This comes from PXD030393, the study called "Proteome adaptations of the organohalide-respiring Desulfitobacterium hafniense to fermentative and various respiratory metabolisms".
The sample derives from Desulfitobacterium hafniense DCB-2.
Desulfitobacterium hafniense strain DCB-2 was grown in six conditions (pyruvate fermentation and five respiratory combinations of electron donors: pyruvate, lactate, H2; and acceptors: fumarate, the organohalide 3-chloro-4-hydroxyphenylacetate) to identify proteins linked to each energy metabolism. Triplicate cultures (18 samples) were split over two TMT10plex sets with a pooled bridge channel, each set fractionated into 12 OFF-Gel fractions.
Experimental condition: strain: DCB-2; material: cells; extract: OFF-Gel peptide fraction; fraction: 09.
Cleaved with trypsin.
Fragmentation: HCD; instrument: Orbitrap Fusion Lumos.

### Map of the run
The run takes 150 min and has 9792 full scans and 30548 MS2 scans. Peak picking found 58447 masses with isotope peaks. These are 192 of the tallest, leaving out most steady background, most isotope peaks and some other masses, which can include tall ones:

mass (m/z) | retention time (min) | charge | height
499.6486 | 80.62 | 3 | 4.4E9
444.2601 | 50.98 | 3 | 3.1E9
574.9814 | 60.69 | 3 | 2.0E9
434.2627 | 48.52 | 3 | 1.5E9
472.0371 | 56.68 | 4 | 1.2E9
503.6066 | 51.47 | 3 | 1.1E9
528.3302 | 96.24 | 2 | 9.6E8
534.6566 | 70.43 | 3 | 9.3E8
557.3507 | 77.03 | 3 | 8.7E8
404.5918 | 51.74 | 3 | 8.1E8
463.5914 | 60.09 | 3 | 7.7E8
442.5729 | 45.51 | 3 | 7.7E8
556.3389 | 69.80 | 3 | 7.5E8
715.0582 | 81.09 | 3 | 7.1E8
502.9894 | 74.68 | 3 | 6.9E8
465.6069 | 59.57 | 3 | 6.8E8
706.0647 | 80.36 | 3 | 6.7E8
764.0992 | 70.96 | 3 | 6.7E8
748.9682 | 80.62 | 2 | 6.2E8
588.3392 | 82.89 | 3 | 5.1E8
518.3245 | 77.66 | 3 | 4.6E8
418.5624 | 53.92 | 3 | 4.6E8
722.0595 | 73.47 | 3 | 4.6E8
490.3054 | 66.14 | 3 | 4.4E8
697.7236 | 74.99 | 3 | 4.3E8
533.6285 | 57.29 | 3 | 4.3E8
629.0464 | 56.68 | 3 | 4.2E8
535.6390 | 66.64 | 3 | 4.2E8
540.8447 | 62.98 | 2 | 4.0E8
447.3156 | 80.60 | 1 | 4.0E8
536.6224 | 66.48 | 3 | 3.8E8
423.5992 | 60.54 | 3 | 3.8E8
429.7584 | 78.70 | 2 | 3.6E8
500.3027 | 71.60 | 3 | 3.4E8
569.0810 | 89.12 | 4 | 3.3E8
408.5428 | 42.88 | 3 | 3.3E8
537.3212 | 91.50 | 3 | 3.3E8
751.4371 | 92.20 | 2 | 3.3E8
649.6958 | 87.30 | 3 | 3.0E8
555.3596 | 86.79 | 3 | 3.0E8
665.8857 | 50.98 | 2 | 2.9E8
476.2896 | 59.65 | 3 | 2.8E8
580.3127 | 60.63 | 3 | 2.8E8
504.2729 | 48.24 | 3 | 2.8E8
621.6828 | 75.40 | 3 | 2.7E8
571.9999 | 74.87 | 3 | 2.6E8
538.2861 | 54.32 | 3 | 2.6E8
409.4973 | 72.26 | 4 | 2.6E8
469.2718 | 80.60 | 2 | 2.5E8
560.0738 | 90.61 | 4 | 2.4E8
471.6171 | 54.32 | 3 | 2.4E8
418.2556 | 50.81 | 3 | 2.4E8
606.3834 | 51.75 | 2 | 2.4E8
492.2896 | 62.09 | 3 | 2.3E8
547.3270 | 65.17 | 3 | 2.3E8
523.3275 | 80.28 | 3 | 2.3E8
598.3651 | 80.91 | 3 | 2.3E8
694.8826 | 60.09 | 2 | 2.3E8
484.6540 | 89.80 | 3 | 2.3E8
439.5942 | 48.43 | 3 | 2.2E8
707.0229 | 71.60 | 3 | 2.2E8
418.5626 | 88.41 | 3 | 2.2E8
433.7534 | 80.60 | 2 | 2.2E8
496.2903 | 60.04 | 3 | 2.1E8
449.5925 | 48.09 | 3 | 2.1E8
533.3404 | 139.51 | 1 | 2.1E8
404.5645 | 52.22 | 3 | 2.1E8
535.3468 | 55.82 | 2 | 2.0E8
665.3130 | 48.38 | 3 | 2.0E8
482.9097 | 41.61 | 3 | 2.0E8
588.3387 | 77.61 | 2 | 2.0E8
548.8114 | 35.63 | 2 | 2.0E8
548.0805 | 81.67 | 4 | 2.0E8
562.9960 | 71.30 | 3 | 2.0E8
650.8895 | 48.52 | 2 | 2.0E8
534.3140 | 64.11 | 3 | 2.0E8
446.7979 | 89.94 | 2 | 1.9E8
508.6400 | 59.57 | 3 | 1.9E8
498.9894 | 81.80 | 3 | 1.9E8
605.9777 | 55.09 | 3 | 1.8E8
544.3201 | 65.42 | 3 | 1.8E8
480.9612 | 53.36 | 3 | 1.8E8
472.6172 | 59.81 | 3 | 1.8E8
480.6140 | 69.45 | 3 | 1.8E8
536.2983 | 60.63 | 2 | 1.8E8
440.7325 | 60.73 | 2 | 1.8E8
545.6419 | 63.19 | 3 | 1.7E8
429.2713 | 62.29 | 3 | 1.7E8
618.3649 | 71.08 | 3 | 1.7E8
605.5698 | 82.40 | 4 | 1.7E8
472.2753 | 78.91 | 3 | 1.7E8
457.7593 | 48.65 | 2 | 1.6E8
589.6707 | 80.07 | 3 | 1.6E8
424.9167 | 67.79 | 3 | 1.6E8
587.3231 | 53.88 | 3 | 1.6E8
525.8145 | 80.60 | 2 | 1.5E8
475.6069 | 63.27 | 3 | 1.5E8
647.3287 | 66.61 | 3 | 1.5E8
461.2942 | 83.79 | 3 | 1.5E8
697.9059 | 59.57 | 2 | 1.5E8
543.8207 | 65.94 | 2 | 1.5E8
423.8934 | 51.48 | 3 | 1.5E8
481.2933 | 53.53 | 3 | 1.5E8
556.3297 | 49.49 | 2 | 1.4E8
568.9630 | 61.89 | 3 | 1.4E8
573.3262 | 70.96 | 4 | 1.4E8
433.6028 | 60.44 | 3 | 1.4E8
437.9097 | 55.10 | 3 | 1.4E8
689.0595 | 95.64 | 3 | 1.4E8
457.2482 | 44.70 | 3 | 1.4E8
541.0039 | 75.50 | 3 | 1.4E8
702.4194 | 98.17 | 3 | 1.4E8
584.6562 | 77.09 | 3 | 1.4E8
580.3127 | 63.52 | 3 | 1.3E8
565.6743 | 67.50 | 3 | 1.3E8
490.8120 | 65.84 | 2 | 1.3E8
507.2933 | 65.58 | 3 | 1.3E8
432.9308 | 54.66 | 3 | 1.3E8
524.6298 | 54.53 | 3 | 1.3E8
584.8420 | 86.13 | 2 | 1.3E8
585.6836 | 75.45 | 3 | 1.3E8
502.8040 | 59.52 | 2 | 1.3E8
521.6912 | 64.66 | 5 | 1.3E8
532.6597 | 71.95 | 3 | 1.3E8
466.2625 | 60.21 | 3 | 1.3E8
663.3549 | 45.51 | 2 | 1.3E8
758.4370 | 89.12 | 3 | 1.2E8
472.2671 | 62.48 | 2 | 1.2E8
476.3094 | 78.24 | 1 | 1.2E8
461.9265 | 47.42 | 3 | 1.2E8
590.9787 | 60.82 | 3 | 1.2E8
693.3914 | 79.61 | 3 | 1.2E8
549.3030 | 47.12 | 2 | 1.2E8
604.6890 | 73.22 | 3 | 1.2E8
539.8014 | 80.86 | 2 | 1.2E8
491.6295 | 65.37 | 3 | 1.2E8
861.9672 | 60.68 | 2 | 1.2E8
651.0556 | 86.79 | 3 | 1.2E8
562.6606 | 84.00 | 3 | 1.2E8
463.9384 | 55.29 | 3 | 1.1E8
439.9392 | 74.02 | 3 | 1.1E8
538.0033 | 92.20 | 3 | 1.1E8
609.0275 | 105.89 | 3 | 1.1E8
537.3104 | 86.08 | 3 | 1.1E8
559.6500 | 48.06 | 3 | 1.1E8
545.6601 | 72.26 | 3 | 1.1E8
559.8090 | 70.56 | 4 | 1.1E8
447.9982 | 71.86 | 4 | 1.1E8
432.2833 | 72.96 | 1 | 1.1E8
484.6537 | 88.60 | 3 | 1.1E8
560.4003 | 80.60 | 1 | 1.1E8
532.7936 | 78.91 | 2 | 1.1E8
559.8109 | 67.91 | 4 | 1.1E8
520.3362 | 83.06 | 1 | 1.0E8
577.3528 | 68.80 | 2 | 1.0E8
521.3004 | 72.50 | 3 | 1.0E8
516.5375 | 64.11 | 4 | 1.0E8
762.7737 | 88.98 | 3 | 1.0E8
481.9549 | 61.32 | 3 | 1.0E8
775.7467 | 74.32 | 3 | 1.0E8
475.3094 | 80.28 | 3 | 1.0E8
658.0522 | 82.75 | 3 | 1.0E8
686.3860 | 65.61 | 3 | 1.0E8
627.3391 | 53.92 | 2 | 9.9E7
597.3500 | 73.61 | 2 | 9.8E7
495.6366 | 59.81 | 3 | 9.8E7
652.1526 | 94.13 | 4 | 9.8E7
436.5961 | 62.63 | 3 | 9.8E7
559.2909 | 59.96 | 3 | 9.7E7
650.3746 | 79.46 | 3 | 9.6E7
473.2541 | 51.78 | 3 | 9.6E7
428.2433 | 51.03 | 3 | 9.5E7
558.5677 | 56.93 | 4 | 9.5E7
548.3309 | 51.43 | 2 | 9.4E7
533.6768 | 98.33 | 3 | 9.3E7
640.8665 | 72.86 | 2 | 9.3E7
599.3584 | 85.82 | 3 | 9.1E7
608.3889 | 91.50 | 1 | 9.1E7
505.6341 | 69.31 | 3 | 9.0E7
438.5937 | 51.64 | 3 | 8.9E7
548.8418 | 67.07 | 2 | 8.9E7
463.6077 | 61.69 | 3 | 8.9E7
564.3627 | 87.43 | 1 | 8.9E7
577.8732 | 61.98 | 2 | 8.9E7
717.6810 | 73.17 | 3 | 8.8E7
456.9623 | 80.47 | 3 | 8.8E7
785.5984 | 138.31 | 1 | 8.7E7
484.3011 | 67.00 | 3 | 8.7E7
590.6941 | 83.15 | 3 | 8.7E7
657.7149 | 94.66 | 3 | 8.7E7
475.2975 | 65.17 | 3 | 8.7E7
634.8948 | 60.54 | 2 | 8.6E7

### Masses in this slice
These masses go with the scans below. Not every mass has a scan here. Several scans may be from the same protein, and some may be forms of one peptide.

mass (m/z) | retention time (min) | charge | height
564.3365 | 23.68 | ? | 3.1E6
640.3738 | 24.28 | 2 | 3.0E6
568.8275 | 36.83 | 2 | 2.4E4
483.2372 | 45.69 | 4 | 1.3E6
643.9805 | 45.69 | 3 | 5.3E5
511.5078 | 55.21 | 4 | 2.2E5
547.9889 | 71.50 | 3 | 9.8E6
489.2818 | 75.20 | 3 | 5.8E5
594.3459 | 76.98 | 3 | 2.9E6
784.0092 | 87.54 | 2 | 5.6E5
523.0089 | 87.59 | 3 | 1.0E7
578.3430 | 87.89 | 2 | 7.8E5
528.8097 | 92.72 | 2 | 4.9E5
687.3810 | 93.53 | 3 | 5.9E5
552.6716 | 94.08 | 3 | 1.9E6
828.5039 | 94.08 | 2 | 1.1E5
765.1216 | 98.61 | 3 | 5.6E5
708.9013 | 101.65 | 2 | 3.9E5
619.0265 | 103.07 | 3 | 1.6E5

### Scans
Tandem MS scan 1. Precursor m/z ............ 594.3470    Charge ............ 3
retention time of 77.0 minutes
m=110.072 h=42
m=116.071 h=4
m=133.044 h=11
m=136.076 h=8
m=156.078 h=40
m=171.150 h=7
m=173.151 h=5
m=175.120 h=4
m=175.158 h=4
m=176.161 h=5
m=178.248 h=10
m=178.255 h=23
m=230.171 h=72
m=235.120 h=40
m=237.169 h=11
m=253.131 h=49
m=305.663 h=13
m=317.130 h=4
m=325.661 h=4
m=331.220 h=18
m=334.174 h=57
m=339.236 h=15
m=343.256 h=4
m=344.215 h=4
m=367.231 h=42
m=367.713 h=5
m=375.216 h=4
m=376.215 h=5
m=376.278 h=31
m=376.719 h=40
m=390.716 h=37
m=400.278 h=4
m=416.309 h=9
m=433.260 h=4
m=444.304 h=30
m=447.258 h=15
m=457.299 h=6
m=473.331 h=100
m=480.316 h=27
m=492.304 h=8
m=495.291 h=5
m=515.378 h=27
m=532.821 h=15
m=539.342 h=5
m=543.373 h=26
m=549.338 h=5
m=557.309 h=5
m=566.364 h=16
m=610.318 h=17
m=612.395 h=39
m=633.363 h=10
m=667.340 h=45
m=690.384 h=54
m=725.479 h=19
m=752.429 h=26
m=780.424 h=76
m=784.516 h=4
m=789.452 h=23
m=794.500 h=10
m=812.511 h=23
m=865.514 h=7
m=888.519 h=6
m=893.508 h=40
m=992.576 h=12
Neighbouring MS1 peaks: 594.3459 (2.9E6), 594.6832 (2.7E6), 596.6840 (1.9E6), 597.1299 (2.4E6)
Proposed peptide: [TMT6plex]-HQDGLLVVGC[Carbamidomethyl]PK[TMT6plex] (0.99)
Source protein: histidine kinase (Dhaf_3868, B8FS96)
Marked peaks: y1 376.278; y2 473.331; y2++ 237.169; y3 633.363; y4 690.384; y5 789.452; y6 888.519; b1 367.231; b2 495.291; b3 610.318; b3++ 305.663; b4 667.340; b4++ 334.174; b5 780.424; b5++ 390.716; b6 893.508; b6++ 447.258; b7 992.576; y8-NH3++ 549.338; b4-NH3++ 325.661; a1 339.236; a5 752.429; a6 865.514; internal-VGC[Carbamidomethyl] 317.130; imm. H 110.072; imm. C(cam) 133.044; cleaved tag 230.171

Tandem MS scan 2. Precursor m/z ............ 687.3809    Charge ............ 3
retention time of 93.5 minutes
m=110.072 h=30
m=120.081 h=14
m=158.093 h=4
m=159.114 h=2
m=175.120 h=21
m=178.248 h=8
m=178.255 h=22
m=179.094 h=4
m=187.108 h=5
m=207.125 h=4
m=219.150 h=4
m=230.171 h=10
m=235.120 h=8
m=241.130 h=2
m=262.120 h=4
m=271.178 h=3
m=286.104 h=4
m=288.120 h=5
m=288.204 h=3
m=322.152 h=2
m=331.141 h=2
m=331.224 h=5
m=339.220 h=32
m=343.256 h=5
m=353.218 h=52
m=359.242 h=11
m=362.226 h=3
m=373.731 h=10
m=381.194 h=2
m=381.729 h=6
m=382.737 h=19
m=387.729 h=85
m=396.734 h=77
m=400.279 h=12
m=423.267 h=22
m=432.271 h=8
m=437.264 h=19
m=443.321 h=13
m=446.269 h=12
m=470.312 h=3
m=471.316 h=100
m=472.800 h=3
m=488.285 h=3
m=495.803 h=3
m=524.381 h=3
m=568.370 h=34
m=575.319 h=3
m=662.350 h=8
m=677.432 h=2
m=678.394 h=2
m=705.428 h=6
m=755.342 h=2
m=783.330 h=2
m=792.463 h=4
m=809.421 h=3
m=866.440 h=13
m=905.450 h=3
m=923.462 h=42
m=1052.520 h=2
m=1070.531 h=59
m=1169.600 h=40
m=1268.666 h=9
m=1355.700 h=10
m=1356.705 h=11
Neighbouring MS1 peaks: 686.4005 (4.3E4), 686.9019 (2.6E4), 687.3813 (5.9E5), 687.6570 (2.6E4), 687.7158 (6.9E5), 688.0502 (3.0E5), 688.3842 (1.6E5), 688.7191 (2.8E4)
Proposed peptide: [TMT6plex]-IGAPHSVVFGGFSSEALR (0.99)
Source protein: Acetyl-coenzyme A synthetase (acsA, B8FTY5)
Marked peaks: y1 175.120; y2 288.204; y3 359.242; y4 488.285; y5 575.319; y6 662.350; y7 809.421; y8 866.440; y9 923.462; y10 1070.531; y11 1169.600; y12 1268.666; y13 1355.700; b1 343.256; b2 400.279; b3 471.316; b4 568.370; b5 705.428; b5++ 353.218; b6 792.463; b6++ 396.734; b7++ 446.269; b8++ 495.803; y1-NH3 158.093; y2-NH3 271.178; y9-H2O 905.450; y10-H2O 1052.520; b6-H2O++ 387.729; b7-H2O++ 437.264; a3 443.321; a5 677.432; internal-SV-CO 159.114; internal-SV 187.108; internal-PH-CO 207.125; internal-PH 235.120; internal-FGG 262.120; internal-SEA 288.120; internal-PHS 322.152; imm. H 110.072; imm. F 120.081; cleaved tag 230.171; y13 M+1 1356.705

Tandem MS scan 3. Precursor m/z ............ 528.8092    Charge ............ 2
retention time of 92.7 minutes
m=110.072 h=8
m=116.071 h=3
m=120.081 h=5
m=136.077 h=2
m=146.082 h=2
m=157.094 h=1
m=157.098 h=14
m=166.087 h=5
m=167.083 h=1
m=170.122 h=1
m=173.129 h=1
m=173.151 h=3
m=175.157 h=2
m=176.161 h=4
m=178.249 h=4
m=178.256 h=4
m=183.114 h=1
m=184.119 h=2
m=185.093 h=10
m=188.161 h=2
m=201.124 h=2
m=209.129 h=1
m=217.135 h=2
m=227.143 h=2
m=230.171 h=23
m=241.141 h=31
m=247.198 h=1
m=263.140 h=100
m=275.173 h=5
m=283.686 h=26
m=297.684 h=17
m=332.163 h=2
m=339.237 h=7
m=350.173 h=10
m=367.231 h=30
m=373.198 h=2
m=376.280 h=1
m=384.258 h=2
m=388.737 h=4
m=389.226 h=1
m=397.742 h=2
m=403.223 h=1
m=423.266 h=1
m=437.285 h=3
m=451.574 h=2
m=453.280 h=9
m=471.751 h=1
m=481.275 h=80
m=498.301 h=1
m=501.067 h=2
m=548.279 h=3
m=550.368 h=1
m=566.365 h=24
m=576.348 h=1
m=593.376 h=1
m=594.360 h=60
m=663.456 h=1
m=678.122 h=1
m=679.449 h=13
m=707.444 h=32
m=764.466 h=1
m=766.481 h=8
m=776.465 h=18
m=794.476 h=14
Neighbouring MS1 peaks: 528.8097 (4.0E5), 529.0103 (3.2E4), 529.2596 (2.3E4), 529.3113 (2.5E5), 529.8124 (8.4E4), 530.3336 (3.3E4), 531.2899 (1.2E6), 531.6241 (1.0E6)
Proposed peptide: [TMT6plex]-HNLLSPF (0.98)
Source protein: Helix-turn-helix domain-containing protein (Dhaf_0353, B8G1P7)
Marked peaks: y1 166.087; y2 263.140; y3 350.173; y5 576.348; b1 367.231; b2 481.275; b3 594.360; b4 707.444; b5 794.476; b5++ 397.742; y3-H2O 332.163; b5-H2O 776.465; b5-H2O++ 388.737; b5-NH3++ 389.226; a1 339.237; a2 453.280; a3 566.365; a4 679.449; a5 766.481; internal-SP-CO 157.098; internal-SP-H2O 167.083; internal-LS-CO 173.129; internal-LS-H2O 183.114; internal-SP 185.093; internal-LS 201.124; imm. H 110.072; imm. F 120.081; cleaved tag 230.171

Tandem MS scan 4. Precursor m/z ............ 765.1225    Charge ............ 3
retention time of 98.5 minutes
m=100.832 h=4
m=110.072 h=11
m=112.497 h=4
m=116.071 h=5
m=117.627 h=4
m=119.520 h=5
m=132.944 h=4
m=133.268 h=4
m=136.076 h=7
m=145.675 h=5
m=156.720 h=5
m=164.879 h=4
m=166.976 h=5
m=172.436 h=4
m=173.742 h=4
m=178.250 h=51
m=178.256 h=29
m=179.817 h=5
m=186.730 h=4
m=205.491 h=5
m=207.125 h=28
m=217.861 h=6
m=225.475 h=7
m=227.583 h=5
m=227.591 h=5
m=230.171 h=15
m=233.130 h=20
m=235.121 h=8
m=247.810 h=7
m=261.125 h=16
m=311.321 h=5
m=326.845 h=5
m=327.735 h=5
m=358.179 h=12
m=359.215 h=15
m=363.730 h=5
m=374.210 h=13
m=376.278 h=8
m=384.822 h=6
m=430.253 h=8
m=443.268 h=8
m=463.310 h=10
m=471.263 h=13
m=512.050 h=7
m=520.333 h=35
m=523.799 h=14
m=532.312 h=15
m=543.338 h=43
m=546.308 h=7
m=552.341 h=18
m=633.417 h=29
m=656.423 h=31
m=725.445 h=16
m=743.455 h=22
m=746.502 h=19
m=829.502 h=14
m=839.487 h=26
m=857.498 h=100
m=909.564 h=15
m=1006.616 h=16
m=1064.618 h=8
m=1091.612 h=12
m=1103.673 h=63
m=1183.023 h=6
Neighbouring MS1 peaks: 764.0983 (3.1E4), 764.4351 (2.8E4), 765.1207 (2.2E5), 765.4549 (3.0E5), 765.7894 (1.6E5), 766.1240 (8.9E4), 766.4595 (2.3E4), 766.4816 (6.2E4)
Proposed peptide: [TMT6plex]-EALLSNPHVPPYLLGSK[TMT6plex] (0.99)
Source protein: Tetratricopeptide TPR_2 repeat protein (Dhaf_3919, B8FSE6)
Marked peaks: y1 376.278; y2 463.310; y3 520.333; y4 633.417; y5 746.502; y6 909.564; y7 1006.616; y8 1103.673; y8++ 552.341; b1 359.215; b2 430.253; b3 543.338; b4 656.423; b5 743.455; b6 857.498; b8 1091.612; b8++ 546.308; b5-H2O 725.445; b6-H2O 839.487; a6 829.502; internal-PH-CO 207.125; internal-PY-CO 233.130; internal-PH 235.121; internal-PY 261.125; internal-PPY 358.179; internal-PYL 374.210; internal-PPYL 471.263; imm. H 110.072; imm. Y 136.076; cleaved tag 230.171

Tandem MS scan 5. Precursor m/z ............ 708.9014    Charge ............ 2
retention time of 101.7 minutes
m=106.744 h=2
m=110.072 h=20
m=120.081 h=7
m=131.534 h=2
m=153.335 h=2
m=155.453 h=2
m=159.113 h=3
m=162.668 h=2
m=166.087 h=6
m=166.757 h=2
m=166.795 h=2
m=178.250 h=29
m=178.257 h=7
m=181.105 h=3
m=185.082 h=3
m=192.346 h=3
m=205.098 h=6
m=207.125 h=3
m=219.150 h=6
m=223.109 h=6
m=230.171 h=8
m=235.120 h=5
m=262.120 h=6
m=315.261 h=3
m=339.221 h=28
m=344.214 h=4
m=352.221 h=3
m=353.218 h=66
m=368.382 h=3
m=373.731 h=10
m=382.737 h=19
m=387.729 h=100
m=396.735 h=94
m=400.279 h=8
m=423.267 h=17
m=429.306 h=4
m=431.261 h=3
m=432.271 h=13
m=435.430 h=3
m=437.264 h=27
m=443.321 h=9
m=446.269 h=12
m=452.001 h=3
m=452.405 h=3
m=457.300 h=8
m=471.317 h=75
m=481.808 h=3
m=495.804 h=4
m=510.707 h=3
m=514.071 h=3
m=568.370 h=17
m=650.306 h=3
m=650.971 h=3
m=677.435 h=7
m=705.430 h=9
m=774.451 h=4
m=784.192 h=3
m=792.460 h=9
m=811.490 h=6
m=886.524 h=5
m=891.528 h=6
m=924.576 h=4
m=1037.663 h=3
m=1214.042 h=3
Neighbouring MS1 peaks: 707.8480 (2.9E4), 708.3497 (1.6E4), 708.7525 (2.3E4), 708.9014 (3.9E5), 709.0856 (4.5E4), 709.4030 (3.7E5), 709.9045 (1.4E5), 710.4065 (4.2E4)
Against scan 2, this peptide measures about 643.33 Da lighter. Recurring here: scan 2's b2, b3, b4, b5, b6, b6++, b7++ and b8++. Moved by the same mass: that scan's y7 to 166.087 (y1 here), y8 to 223.109 (y2 here).
Proposed peptide: [TMT6plex]-IGAPHSVVFGGF (0.99)
Source protein: Acetyl-coenzyme A synthetase (acsA, B8FTY5)
Marked peaks: y1 166.087; y2 223.109; b2 400.279; b3 471.317; b4 568.370; b5 705.430; b6 792.460; b6++ 396.735; b7 891.528; b7++ 446.269; b8++ 495.804; y2-H2O 205.098; y3-H2O 262.120; b6-H2O 774.451; b6-H2O++ 387.729; b7-H2O++ 437.264; a1 315.261; a3 443.321; a5 677.435; internal-PH-CO 207.125; internal-PH 235.120; imm. H 110.072; imm. F 120.081; cleaved tag 230.171

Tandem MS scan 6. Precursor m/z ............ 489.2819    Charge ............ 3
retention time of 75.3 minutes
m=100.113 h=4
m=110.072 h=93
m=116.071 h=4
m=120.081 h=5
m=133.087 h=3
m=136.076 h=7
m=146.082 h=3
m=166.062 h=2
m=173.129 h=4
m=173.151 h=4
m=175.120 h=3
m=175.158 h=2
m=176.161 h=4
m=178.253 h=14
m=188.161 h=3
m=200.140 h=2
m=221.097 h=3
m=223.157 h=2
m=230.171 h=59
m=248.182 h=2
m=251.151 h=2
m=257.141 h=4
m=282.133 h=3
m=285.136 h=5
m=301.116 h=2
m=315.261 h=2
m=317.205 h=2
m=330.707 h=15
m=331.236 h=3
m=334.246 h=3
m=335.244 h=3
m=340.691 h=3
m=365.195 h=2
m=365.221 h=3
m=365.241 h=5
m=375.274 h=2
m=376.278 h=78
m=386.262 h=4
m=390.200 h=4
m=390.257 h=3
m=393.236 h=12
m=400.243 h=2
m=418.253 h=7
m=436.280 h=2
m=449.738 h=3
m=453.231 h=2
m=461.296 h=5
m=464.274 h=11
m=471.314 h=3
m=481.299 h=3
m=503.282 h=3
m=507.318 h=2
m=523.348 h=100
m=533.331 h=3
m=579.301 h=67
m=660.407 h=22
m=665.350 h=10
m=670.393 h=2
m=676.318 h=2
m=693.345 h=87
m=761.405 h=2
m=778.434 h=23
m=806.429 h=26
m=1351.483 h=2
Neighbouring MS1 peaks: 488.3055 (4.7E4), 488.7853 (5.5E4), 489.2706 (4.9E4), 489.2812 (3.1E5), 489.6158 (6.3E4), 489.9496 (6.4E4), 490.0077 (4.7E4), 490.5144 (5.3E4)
Proposed peptide: [TMT6plex]-YADNLHFK[TMT6plex] (0.99)
Source protein: Helix-turn-helix domain-containing protein (Dhaf_0353, B8G1P7)
Marked peaks: y1 376.278; y2 523.348; y3 660.407; y3++ 330.707; b1 393.236; b2 464.274; b3 579.301; b4 693.345; b5 806.429; b4-NH3 676.318; a1 365.241; a2 436.280; a4 665.350; a5 778.434; internal-LH-CO 223.157; internal-LH 251.151; internal-HF-CO 257.141; internal-HF 285.136; internal-ADN 301.116; internal-NLH 365.195; imm. H 110.072; imm. F 120.081; imm. Y 136.076; cleaved tag 230.171

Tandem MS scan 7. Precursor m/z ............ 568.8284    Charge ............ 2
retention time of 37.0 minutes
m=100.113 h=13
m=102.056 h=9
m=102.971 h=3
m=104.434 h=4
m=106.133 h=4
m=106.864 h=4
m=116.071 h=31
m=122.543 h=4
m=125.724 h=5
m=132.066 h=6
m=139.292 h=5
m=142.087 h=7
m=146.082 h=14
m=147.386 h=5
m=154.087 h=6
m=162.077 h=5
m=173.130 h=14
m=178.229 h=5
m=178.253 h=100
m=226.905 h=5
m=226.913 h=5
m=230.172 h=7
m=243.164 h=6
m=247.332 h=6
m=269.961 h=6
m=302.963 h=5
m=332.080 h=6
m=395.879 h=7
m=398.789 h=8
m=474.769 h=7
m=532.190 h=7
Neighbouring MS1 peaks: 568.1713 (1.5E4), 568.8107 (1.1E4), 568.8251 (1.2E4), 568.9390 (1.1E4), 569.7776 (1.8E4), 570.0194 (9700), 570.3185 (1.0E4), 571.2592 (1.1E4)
Proposed peptide: unknown

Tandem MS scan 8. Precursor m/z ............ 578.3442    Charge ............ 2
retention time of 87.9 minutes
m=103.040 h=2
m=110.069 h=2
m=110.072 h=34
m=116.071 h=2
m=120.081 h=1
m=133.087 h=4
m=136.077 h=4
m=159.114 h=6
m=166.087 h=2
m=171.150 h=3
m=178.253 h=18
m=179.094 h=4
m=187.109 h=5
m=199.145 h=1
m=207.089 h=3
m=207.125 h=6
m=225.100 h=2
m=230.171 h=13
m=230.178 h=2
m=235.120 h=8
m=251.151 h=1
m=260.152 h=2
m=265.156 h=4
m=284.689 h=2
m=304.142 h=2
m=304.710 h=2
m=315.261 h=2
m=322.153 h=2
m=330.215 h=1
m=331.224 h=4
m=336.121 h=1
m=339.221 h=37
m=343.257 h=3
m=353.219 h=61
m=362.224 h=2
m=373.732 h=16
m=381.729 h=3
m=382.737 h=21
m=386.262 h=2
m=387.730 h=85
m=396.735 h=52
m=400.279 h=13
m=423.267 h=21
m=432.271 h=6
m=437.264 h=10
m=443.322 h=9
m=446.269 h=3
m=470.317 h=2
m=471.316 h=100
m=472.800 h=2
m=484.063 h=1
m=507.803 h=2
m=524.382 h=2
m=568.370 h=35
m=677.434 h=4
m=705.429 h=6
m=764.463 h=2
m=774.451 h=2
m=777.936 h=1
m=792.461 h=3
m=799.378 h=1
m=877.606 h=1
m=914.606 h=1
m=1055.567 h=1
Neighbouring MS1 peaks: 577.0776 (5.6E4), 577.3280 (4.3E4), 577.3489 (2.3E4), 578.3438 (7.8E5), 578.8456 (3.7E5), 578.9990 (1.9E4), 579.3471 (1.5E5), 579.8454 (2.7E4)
Relative to scan 5, this peptide measures about 261.11 Da lighter. Shared peaks include that scan's b2, b3, b4, b5, b6, b6++, b7++ and y1.
Proposed peptide: [TMT6plex]-IGAPHSVVF (0.99)
Source protein: Acetyl-coenzyme A synthetase (acsA, B8FTY5)
Marked peaks: y1 166.087; y2 265.156; b1 343.257; b2 400.279; b3 471.316; b4 568.370; b5 705.429; b5++ 353.219; b6 792.461; b6++ 396.735; b7++ 446.269; b6-H2O 774.451; b6-H2O++ 387.730; b7-H2O++ 437.264; a1 315.261; a3 443.322; a5 677.434; a6 764.463; internal-SV-CO 159.114; internal-VV-CO 171.150; internal-SV 187.109; internal-VV 199.145; internal-HS-H2O 207.089; internal-PH-CO 207.125; internal-HS 225.100; internal-PH 235.120; internal-PHS-H2O 304.142; internal-PHS 322.153; imm. H 110.072; imm. F 120.081; cleaved tag 230.171

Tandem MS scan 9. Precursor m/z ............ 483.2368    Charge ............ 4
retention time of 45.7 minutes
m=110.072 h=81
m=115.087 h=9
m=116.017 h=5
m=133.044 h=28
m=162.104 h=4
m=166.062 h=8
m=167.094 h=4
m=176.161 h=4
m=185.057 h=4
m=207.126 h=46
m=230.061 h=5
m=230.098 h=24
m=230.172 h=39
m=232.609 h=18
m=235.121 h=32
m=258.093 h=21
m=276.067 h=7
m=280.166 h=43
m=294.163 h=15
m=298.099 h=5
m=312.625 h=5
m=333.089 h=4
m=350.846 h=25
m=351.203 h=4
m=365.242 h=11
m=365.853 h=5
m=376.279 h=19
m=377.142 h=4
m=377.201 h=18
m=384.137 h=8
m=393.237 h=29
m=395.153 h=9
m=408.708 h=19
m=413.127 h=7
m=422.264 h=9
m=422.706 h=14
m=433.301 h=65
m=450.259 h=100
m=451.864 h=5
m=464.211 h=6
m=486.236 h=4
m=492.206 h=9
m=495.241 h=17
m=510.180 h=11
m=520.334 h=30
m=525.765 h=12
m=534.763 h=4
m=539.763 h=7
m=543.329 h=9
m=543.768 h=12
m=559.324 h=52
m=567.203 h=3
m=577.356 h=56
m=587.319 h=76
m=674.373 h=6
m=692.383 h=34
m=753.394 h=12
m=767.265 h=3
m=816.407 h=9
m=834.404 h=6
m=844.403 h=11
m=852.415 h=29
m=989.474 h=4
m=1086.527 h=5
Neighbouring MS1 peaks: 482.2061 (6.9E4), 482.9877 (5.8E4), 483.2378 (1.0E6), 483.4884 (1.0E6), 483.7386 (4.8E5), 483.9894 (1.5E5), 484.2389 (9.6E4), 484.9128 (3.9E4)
Proposed peptide: [TMT6plex]-YGHPC[Carbamidomethyl]PHC[Carbamidomethyl]DGSGK[TMT6plex] (0.99)
Source protein: Ribonuclease, Rne/Rng family (Dhaf_4339, B8FUS4)
Marked peaks: y1 376.279; y2 433.301; y3 520.334; y4 577.356; y5 692.383; y6 852.415; y7 989.474; y7++ 495.241; y8 1086.527; y8++ 543.768; b1 393.237; b2 450.259; b3 587.319; b3++ 294.163; b5 844.403; b5++ 422.706; b7++ 539.763; b9+++ 451.864; y5-H2O 674.373; y6-H2O 834.404; y7-H2O++ 486.236; y8-H2O++ 534.763; a1 365.242; a2 422.264; a3 559.324; a5 816.407; internal-HP-CO 207.126; internal-PC[Carbamidomethyl]-CO 230.098; internal-HP 235.121; internal-PC[Carbamidomethyl] 258.093; internal-C[Carbamidomethyl]D 276.067; internal-HC[Carbamidomethyl] 298.099; internal-C[Carbamidomethyl]DG 333.089; internal-HPC[Carbamidomethyl] 395.153; internal-HC[Carbamidomethyl]D 413.127; internal-HPC[Carbamidomethyl]P 492.206; internal-PHC[Carbamidomethyl]D 510.180; internal-PHC[Carbamidomethyl]DG 567.203; internal-PC[Carbamidomethyl]PHC[Carbamidomethyl]D 767.265; imm. H 110.072; imm. C(cam) 133.044; cleaved tag 230.172

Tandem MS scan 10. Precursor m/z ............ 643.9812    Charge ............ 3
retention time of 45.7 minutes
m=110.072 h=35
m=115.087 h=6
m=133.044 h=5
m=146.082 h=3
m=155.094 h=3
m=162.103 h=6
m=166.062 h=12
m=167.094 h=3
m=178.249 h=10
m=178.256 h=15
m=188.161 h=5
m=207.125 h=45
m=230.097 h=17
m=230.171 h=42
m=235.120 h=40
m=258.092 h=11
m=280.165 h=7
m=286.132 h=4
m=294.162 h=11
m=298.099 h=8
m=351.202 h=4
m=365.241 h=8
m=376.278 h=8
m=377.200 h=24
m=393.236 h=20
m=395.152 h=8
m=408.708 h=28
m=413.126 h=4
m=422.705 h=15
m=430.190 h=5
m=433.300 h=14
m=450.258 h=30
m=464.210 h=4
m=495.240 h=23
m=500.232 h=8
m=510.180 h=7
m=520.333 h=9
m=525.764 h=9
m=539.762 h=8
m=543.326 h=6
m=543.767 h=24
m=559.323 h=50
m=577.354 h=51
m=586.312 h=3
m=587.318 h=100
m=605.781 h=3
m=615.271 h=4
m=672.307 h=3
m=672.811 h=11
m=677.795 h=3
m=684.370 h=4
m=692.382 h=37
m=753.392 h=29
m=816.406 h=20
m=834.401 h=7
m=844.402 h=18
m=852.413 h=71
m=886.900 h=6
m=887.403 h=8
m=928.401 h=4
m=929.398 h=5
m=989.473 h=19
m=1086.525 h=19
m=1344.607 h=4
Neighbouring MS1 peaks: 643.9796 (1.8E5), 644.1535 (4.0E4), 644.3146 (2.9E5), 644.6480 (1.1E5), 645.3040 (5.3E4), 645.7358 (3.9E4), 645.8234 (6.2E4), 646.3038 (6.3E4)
Same neutral mass as scan 9, in a different charge state and at about the same time. Recurring here: that scan's y3, y4, y5, y6, y7, y7++, y8 and y8++.
Proposed peptide: [TMT6plex]-YGHPC[Carbamidomethyl]PHC[Carbamidomethyl]DGSGK[TMT6plex] (0.99)
Source protein: Ribonuclease, Rne/Rng family (Dhaf_4339, B8FUS4)
Marked peaks: y1 376.278; y2 433.300; y3 520.333; y4 577.354; y5 692.382; y6 852.413; y7 989.473; y7++ 495.240; y8 1086.525; y8++ 543.767; y10++ 672.307; b1 393.236; b2 450.258; b3 587.318; b3++ 294.162; b4 684.370; b5 844.402; b5++ 422.705; b7++ 539.762; y6-H2O 834.401; y9-NH3++ 615.271; a1 365.241; a3 559.323; a5 816.406; internal-HP-CO 207.125; internal-PC[Carbamidomethyl]-CO 230.097; internal-HP 235.120; internal-PC[Carbamidomethyl] 258.092; internal-HC[Carbamidomethyl] 298.099; internal-HPC[Carbamidomethyl] 395.152; internal-HC[Carbamidomethyl]D 413.126; internal-PHC[Carbamidomethyl]D 510.180; imm. H 110.072; imm. C(cam) 133.044; cleaved tag 230.171

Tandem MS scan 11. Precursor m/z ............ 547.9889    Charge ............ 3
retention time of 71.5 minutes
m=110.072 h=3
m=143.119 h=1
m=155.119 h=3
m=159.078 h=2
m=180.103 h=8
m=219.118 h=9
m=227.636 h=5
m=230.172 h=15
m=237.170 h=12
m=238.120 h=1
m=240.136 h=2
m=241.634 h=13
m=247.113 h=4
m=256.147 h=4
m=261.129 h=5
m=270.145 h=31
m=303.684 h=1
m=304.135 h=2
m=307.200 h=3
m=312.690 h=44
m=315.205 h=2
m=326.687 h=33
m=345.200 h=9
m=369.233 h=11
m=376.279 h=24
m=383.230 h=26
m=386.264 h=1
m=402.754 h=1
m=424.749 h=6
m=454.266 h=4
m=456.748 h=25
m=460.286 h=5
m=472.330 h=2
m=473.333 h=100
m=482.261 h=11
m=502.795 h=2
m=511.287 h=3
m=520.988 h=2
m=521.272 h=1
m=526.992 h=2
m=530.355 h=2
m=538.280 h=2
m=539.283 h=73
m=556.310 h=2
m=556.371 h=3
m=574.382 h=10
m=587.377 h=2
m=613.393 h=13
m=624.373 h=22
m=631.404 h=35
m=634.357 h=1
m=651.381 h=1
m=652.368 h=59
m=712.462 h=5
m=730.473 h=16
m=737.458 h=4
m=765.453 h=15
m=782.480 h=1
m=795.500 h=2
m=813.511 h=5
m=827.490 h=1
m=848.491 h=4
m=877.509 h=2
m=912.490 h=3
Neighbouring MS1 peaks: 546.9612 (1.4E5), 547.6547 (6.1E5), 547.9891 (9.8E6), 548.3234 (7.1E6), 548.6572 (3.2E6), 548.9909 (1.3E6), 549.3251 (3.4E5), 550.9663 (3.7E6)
Proposed peptide: [TMT6plex]-DHGIIM[Oxidation]VGTPK[TMT6plex] (0.99)
Source protein: Nuclease SbcCD subunit D (sbcD, B8FW37)
Marked peaks: y1 376.279; y2 473.333; y2++ 237.170; y3 574.382; y4 631.404; y5 730.473; y6 877.509; b1 345.200; b2 482.261; b2++ 241.634; b3 539.283; b3++ 270.145; b4 652.368; b4++ 326.687; b5 765.453; b5++ 383.230; b6 912.490; b6++ 456.748; y3-H2O 556.371; y4-H2O 613.393; y4-H2O++ 307.200; y5-H2O 712.462; y6-CH4SO 813.511; b3-H2O 521.272; b4-H2O 634.357; b6-CH4SO 848.491; a2 454.266; a3 511.287; a4 624.373; a5 737.458; internal-GT 159.078; internal-M[Oxidation]V-CO 219.118; internal-M[Oxidation]V 247.113; internal-IM[Oxidation] 261.129; internal-M[Oxidation]VG 304.135; imm. H 110.072; cleaved tag 230.172

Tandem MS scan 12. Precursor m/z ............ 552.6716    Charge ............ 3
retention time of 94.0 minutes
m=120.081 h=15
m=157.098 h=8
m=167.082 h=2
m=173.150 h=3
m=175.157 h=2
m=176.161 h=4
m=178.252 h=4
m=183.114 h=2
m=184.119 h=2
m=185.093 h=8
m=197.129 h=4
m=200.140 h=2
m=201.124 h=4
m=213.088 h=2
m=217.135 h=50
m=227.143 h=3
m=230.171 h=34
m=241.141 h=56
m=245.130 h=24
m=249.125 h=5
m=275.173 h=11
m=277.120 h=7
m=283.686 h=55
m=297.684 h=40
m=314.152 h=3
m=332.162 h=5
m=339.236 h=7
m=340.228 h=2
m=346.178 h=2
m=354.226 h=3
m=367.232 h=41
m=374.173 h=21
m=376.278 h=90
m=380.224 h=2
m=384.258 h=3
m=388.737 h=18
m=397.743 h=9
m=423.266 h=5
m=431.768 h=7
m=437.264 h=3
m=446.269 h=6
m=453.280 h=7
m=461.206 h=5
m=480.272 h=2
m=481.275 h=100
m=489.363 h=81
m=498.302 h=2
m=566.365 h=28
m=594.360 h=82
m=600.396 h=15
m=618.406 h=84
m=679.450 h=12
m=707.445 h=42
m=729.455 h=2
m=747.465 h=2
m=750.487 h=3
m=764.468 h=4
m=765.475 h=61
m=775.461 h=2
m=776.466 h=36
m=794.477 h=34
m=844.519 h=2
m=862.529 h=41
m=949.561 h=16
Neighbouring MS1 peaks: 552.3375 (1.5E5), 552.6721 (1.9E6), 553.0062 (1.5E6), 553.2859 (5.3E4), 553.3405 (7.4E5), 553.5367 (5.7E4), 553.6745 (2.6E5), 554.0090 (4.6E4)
Relative to scan 3, this peptide measures about 599.39 Da heavier. Shared peaks include that scan's b1, b2, b3, b4, b5 and b5++. Moved by the same mass: scan 3's y1 to 765.475 (y4 here), y2 to 862.529 (y5 here), y3 to 949.561 (y6 here).
Proposed peptide: [TMT6plex]-HNLLSPFEIK[TMT6plex] (0.99)
Source protein: Helix-turn-helix domain-containing protein (Dhaf_0353, B8G1P7)
Marked peaks: y1 376.278; y2 489.363; y3 618.406; y4 765.475; y5 862.529; y5++ 431.768; y6 949.561; b1 367.232; b1++ 184.119; b2 481.275; b2++ 241.141; b3 594.360; b3++ 297.684; b4 707.445; b4++ 354.226; b5 794.477; b5++ 397.743; b6++ 446.269; y3-H2O 600.396; y4-H2O 747.465; y5-H2O 844.519; b5-H2O 776.466; b5-H2O++ 388.737; b6-H2O++ 437.264; a1 339.236; a2 453.280; a3 566.365; a4 679.450; internal-SP-CO 157.098; internal-SP-H2O 167.082; internal-LS-H2O 183.114; internal-SP 185.093; internal-LS 201.124; internal-PF-CO 217.135; internal-PF 245.130; internal-FE-CO 249.125; internal-FE 277.120; internal-SPF-H2O 314.152; internal-SPF 332.162; internal-PFE 374.173; internal-SPFE 461.206; imm. F 120.081; cleaved tag 230.171

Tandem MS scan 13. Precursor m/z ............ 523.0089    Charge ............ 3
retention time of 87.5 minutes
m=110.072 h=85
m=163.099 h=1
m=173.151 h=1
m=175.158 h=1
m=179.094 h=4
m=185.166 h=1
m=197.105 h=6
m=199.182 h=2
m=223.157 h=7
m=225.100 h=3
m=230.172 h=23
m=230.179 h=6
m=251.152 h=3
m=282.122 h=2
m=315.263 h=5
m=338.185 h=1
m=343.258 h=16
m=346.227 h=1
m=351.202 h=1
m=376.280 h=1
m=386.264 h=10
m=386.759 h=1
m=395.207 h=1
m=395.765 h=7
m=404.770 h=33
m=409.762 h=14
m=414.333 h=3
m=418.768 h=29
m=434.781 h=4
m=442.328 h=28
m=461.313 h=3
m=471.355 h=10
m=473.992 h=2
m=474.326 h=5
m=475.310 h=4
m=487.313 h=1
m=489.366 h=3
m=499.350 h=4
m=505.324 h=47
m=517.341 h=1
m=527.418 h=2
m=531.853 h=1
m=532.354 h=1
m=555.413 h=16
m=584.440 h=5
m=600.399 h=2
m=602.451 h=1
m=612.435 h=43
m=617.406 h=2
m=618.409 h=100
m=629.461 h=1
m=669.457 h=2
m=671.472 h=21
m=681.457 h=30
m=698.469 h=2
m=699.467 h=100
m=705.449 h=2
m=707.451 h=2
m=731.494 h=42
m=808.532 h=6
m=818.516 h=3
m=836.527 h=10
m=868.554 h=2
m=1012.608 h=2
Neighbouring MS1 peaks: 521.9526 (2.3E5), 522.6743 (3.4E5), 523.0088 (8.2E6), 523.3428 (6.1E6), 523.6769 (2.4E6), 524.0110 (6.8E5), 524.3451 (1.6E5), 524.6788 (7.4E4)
Proposed peptide: [TMT6plex]-IVIGSHILK[TMT6plex]E (0.99)
Source protein: Acyl-CoA dehydrogenase domain protein (Dhaf_2863, B8FXG7)
Marked peaks: y2 505.324; y3 618.409; y4 731.494; y5 868.554; y5++ 434.781; y7 1012.608; b1 343.258; b2 442.328; b3 555.413; b4 612.435; b5 699.467; b6 836.527; b6++ 418.768; b7++ 475.310; b8++ 531.853; y2-H2O 487.313; y3-H2O 600.399; b5-H2O 681.457; b6-H2O 818.516; b6-H2O++ 409.762; a1 315.263; a2 414.333; a3 527.418; a4 584.440; a5 671.472; a6 808.532; internal-SH-CO 197.105; internal-HI-CO 223.157; internal-SH 225.100; internal-HI 251.152; internal-GSH 282.122; internal-SHI 338.185; internal-IGSH 395.207; internal-LK[TMT6plex] 471.355; imm. H 110.072; cleaved tag 230.172; b8++ M+1 532.354

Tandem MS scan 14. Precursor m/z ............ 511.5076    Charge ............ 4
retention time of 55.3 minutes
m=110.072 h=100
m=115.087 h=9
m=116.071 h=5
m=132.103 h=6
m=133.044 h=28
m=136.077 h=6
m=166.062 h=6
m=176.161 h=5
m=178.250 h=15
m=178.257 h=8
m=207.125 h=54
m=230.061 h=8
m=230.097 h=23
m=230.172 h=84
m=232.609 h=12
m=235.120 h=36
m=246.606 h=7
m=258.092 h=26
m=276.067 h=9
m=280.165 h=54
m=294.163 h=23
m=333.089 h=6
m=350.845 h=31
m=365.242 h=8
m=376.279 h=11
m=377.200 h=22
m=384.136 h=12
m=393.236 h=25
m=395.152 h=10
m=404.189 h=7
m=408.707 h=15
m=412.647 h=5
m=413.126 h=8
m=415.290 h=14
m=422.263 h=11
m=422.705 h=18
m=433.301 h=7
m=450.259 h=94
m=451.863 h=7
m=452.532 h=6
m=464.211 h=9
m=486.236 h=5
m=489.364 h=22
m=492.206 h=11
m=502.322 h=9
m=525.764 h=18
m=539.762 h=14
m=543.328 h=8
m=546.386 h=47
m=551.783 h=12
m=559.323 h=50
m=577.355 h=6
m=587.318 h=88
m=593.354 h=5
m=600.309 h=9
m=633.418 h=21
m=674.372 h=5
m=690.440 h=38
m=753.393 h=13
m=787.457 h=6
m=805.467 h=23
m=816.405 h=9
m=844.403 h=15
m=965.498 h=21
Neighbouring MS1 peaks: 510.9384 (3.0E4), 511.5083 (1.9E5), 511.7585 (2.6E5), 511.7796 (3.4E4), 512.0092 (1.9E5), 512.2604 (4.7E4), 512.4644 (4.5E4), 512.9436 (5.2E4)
Relative to scan 10, this peptide measures about 113.08 Da heavier. Recurring here: scan 10's b1, b2, b3, b3++, b5, b5++ and b7++. Moved by the same mass: that scan's y1 to 489.364 (y2 here), y2 to 546.386 (y3 here), y3 to 633.418 (y4 here), y4 to 690.440 (y5 here), y5 to 805.467 (y6 here).
Proposed peptide: [TMT6plex]-YGHPC[Carbamidomethyl]PHC[Carbamidomethyl]DGSGK[TMT6plex]I (0.99)
Source protein: Ribonuclease, Rne/Rng family (Dhaf_4339, B8FUS4)
Marked peaks: y1 132.103; y2 489.364; y3 546.386; y4 633.418; y5 690.440; y6 805.467; y7 965.498; y8++ 551.783; y9++ 600.309; y11+++ 486.236; b1 393.236; b2 450.259; b3 587.318; b3++ 294.163; b5 844.403; b5++ 422.705; b7++ 539.762; b9+++ 451.863; y6-H2O 787.457; a1 365.242; a2 422.263; a3 559.323; a5 816.405; internal-HP-CO 207.125; internal-PC[Carbamidomethyl]-CO 230.097; internal-HP 235.120; internal-PC[Carbamidomethyl] 258.092; internal-C[Carbamidomethyl]D 276.067; internal-C[Carbamidomethyl]DG 333.089; internal-HPC[Carbamidomethyl] 395.152; internal-HC[Carbamidomethyl]D 413.126; internal-GK[TMT6plex] 415.290; internal-HPC[Carbamidomethyl]P 492.206; internal-SGK[TMT6plex] 502.322; imm. H 110.072; imm. C(cam) 133.044; imm. Y 136.077; cleaved tag 230.172

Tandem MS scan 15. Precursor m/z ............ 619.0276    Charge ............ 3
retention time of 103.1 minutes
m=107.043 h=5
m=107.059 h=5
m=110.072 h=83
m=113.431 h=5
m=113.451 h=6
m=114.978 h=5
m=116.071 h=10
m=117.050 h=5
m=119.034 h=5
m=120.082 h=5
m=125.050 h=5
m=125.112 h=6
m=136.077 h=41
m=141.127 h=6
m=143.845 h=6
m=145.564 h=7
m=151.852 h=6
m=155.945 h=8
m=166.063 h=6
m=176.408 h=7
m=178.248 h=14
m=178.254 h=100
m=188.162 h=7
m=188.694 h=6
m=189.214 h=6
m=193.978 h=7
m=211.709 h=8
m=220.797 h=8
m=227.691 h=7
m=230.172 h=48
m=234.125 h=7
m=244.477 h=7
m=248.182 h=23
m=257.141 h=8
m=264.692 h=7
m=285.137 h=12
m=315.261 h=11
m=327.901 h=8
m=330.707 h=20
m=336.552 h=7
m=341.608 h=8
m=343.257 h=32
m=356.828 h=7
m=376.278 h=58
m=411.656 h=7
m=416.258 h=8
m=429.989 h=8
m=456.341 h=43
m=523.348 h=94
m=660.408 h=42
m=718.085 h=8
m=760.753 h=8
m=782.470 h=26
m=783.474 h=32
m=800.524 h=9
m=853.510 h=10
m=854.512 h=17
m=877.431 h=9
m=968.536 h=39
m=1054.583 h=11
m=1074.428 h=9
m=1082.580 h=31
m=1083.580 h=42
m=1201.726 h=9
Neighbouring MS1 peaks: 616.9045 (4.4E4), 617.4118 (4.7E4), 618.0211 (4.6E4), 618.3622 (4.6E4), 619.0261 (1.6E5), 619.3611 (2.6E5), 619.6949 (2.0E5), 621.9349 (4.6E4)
Compared with scan 6, this peptide measures about 389.24 Da heavier. Recurring here: scan 6's y1, y2, y3 and y3++. Shifted by that mass: that scan's b1 to 782.470 (b4 here), b2 to 853.510 (b5 here), b3 to 968.536 (b6 here), b4 to 1082.580 (b7 here).
Proposed peptide: [TMT6plex]-LLYYADNLHFK[TMT6plex] (0.99)
Source protein: Helix-turn-helix domain-containing protein (Dhaf_0353, B8G1P7)
Marked peaks: y1 376.278; y2 523.348; y3 660.408; y3++ 330.707; b1 343.257; b2 456.341; b4 782.470; b5 853.510; b6 968.536; b7 1082.580; a1 315.261; a7 1054.583; internal-HF-CO 257.141; internal-HF 285.137; imm. H 110.072; imm. F 120.082; imm. Y 136.077; cleaved tag 230.172

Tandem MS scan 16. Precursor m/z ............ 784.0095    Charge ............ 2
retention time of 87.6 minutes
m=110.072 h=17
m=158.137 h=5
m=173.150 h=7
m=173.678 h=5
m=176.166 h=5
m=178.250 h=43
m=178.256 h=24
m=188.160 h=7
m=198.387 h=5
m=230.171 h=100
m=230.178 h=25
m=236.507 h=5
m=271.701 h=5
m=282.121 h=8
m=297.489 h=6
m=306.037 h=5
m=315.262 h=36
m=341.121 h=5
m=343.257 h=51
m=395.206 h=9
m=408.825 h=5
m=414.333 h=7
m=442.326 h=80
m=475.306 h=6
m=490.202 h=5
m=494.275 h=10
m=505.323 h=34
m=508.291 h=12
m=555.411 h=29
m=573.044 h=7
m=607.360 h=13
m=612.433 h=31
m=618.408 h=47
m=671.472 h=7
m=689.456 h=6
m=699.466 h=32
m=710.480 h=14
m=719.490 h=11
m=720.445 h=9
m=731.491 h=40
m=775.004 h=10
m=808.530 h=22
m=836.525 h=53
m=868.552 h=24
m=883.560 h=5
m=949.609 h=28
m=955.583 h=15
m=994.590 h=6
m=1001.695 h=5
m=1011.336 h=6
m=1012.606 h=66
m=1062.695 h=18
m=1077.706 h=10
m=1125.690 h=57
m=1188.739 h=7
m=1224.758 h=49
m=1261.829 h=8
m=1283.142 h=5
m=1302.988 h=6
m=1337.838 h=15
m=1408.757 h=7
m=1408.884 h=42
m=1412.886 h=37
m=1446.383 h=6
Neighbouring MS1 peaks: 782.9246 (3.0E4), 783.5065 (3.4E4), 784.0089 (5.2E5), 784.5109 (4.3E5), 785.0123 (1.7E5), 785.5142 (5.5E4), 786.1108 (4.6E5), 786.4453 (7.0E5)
Same neutral mass as scan 13, at another charge and at about the same time. The peaks in common include scan 13's b5, b6, b7++, y2, y3, y4, y5 and y7.
Proposed peptide: [TMT6plex]-IVIGSHILK[TMT6plex]E (0.99)
Source protein: Acyl-CoA dehydrogenase domain protein (Dhaf_2863, B8FXG7)
Marked peaks: y2 505.323; y3 618.408; y4 731.491; y5 868.552; y6 955.583; y7 1012.606; y8 1125.690; y9 1224.758; b1 343.257; b2 442.326; b3 555.411; b4 612.433; b5 699.466; b6 836.525; b7 949.609; b7++ 475.306; b8 1062.695; b9++ 710.480; y7-H2O 994.590; a1 315.262; a2 414.333; a5 671.472; a6 808.530; p-H2O++ 775.004; internal-GSH 282.121; internal-IGSH 395.206; imm. H 110.072; cleaved tag 230.171

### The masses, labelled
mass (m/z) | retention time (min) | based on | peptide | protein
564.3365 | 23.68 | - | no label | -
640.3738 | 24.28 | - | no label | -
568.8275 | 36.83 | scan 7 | no label | -
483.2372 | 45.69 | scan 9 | [TMT6plex]-YGHPC[Carbamidomethyl]PHC[Carbamidomethyl]DGSGK[TMT6plex] | Ribonuclease, Rne/Rng family (B8FUS4)
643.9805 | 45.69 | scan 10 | [TMT6plex]-YGHPC[Carbamidomethyl]PHC[Carbamidomethyl]DGSGK[TMT6plex] | Ribonuclease, Rne/Rng family (B8FUS4)
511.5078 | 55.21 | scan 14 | [TMT6plex]-YGHPC[Carbamidomethyl]PHC[Carbamidomethyl]DGSGK[TMT6plex]I | Ribonuclease, Rne/Rng family (B8FUS4)
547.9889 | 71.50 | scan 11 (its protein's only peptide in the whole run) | [TMT6plex]-DHGIIM[Oxidation]VGTPK[TMT6plex] | sbcD (rests on one peptide)
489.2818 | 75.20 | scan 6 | [TMT6plex]-YADNLHFK[TMT6plex] | Helix-turn-helix domain-containing protein (B8G1P7)
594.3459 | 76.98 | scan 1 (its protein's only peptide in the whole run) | [TMT6plex]-HQDGLLVVGC[Carbamidomethyl]PK[TMT6plex] | histidine kinase (B8FS96) (rests on one peptide)
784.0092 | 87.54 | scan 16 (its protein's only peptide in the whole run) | [TMT6plex]-IVIGSHILK[TMT6plex]E | Acyl-CoA dehydrogenase domain protein (B8FXG7) (rests on one peptide)
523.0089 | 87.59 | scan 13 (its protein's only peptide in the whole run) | [TMT6plex]-IVIGSHILK[TMT6plex]E | Acyl-CoA dehydrogenase domain protein (B8FXG7) (rests on one peptide)
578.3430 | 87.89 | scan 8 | [TMT6plex]-IGAPHSVVF | acsA
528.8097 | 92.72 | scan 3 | [TMT6plex]-HNLLSPF | Helix-turn-helix domain-containing protein (B8G1P7)
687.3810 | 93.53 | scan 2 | [TMT6plex]-IGAPHSVVFGGFSSEALR | acsA
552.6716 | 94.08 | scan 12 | [TMT6plex]-HNLLSPFEIK[TMT6plex] | Helix-turn-helix domain-containing protein (B8G1P7)
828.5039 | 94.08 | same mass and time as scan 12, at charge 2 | [TMT6plex]-HNLLSPFEIK[TMT6plex] | Helix-turn-helix domain-containing protein (B8G1P7)
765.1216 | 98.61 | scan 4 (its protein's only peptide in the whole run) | [TMT6plex]-EALLSNPHVPPYLLGSK[TMT6plex] | Tetratricopeptide TPR_2 repeat protein (B8FSE6) (rests on one peptide)
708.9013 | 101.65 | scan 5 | [TMT6plex]-IGAPHSVVFGGF | acsA
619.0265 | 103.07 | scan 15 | [TMT6plex]-LLYYADNLHFK[TMT6plex] | Helix-turn-helix domain-containing protein (B8G1P7)

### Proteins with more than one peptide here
- Scans 2, 5 and 8: 3 peptides of Acetyl-coenzyme A synthetase (acsA, B8FTY5). These scans cover residues 155-172 of its 643 residues.
- Scans 3, 6, 12 and 15: 4 peptides of Helix-turn-helix domain-containing protein (Dhaf_0353, B8G1P7). These scans cover residues 67-76 and 208-218 of its 332 residues.
- Scans 9, 10 and 14: 2 peptides of Ribonuclease, Rne/Rng family (Dhaf_4339, B8FUS4). These scans cover residues 398-411 of its 411 residues.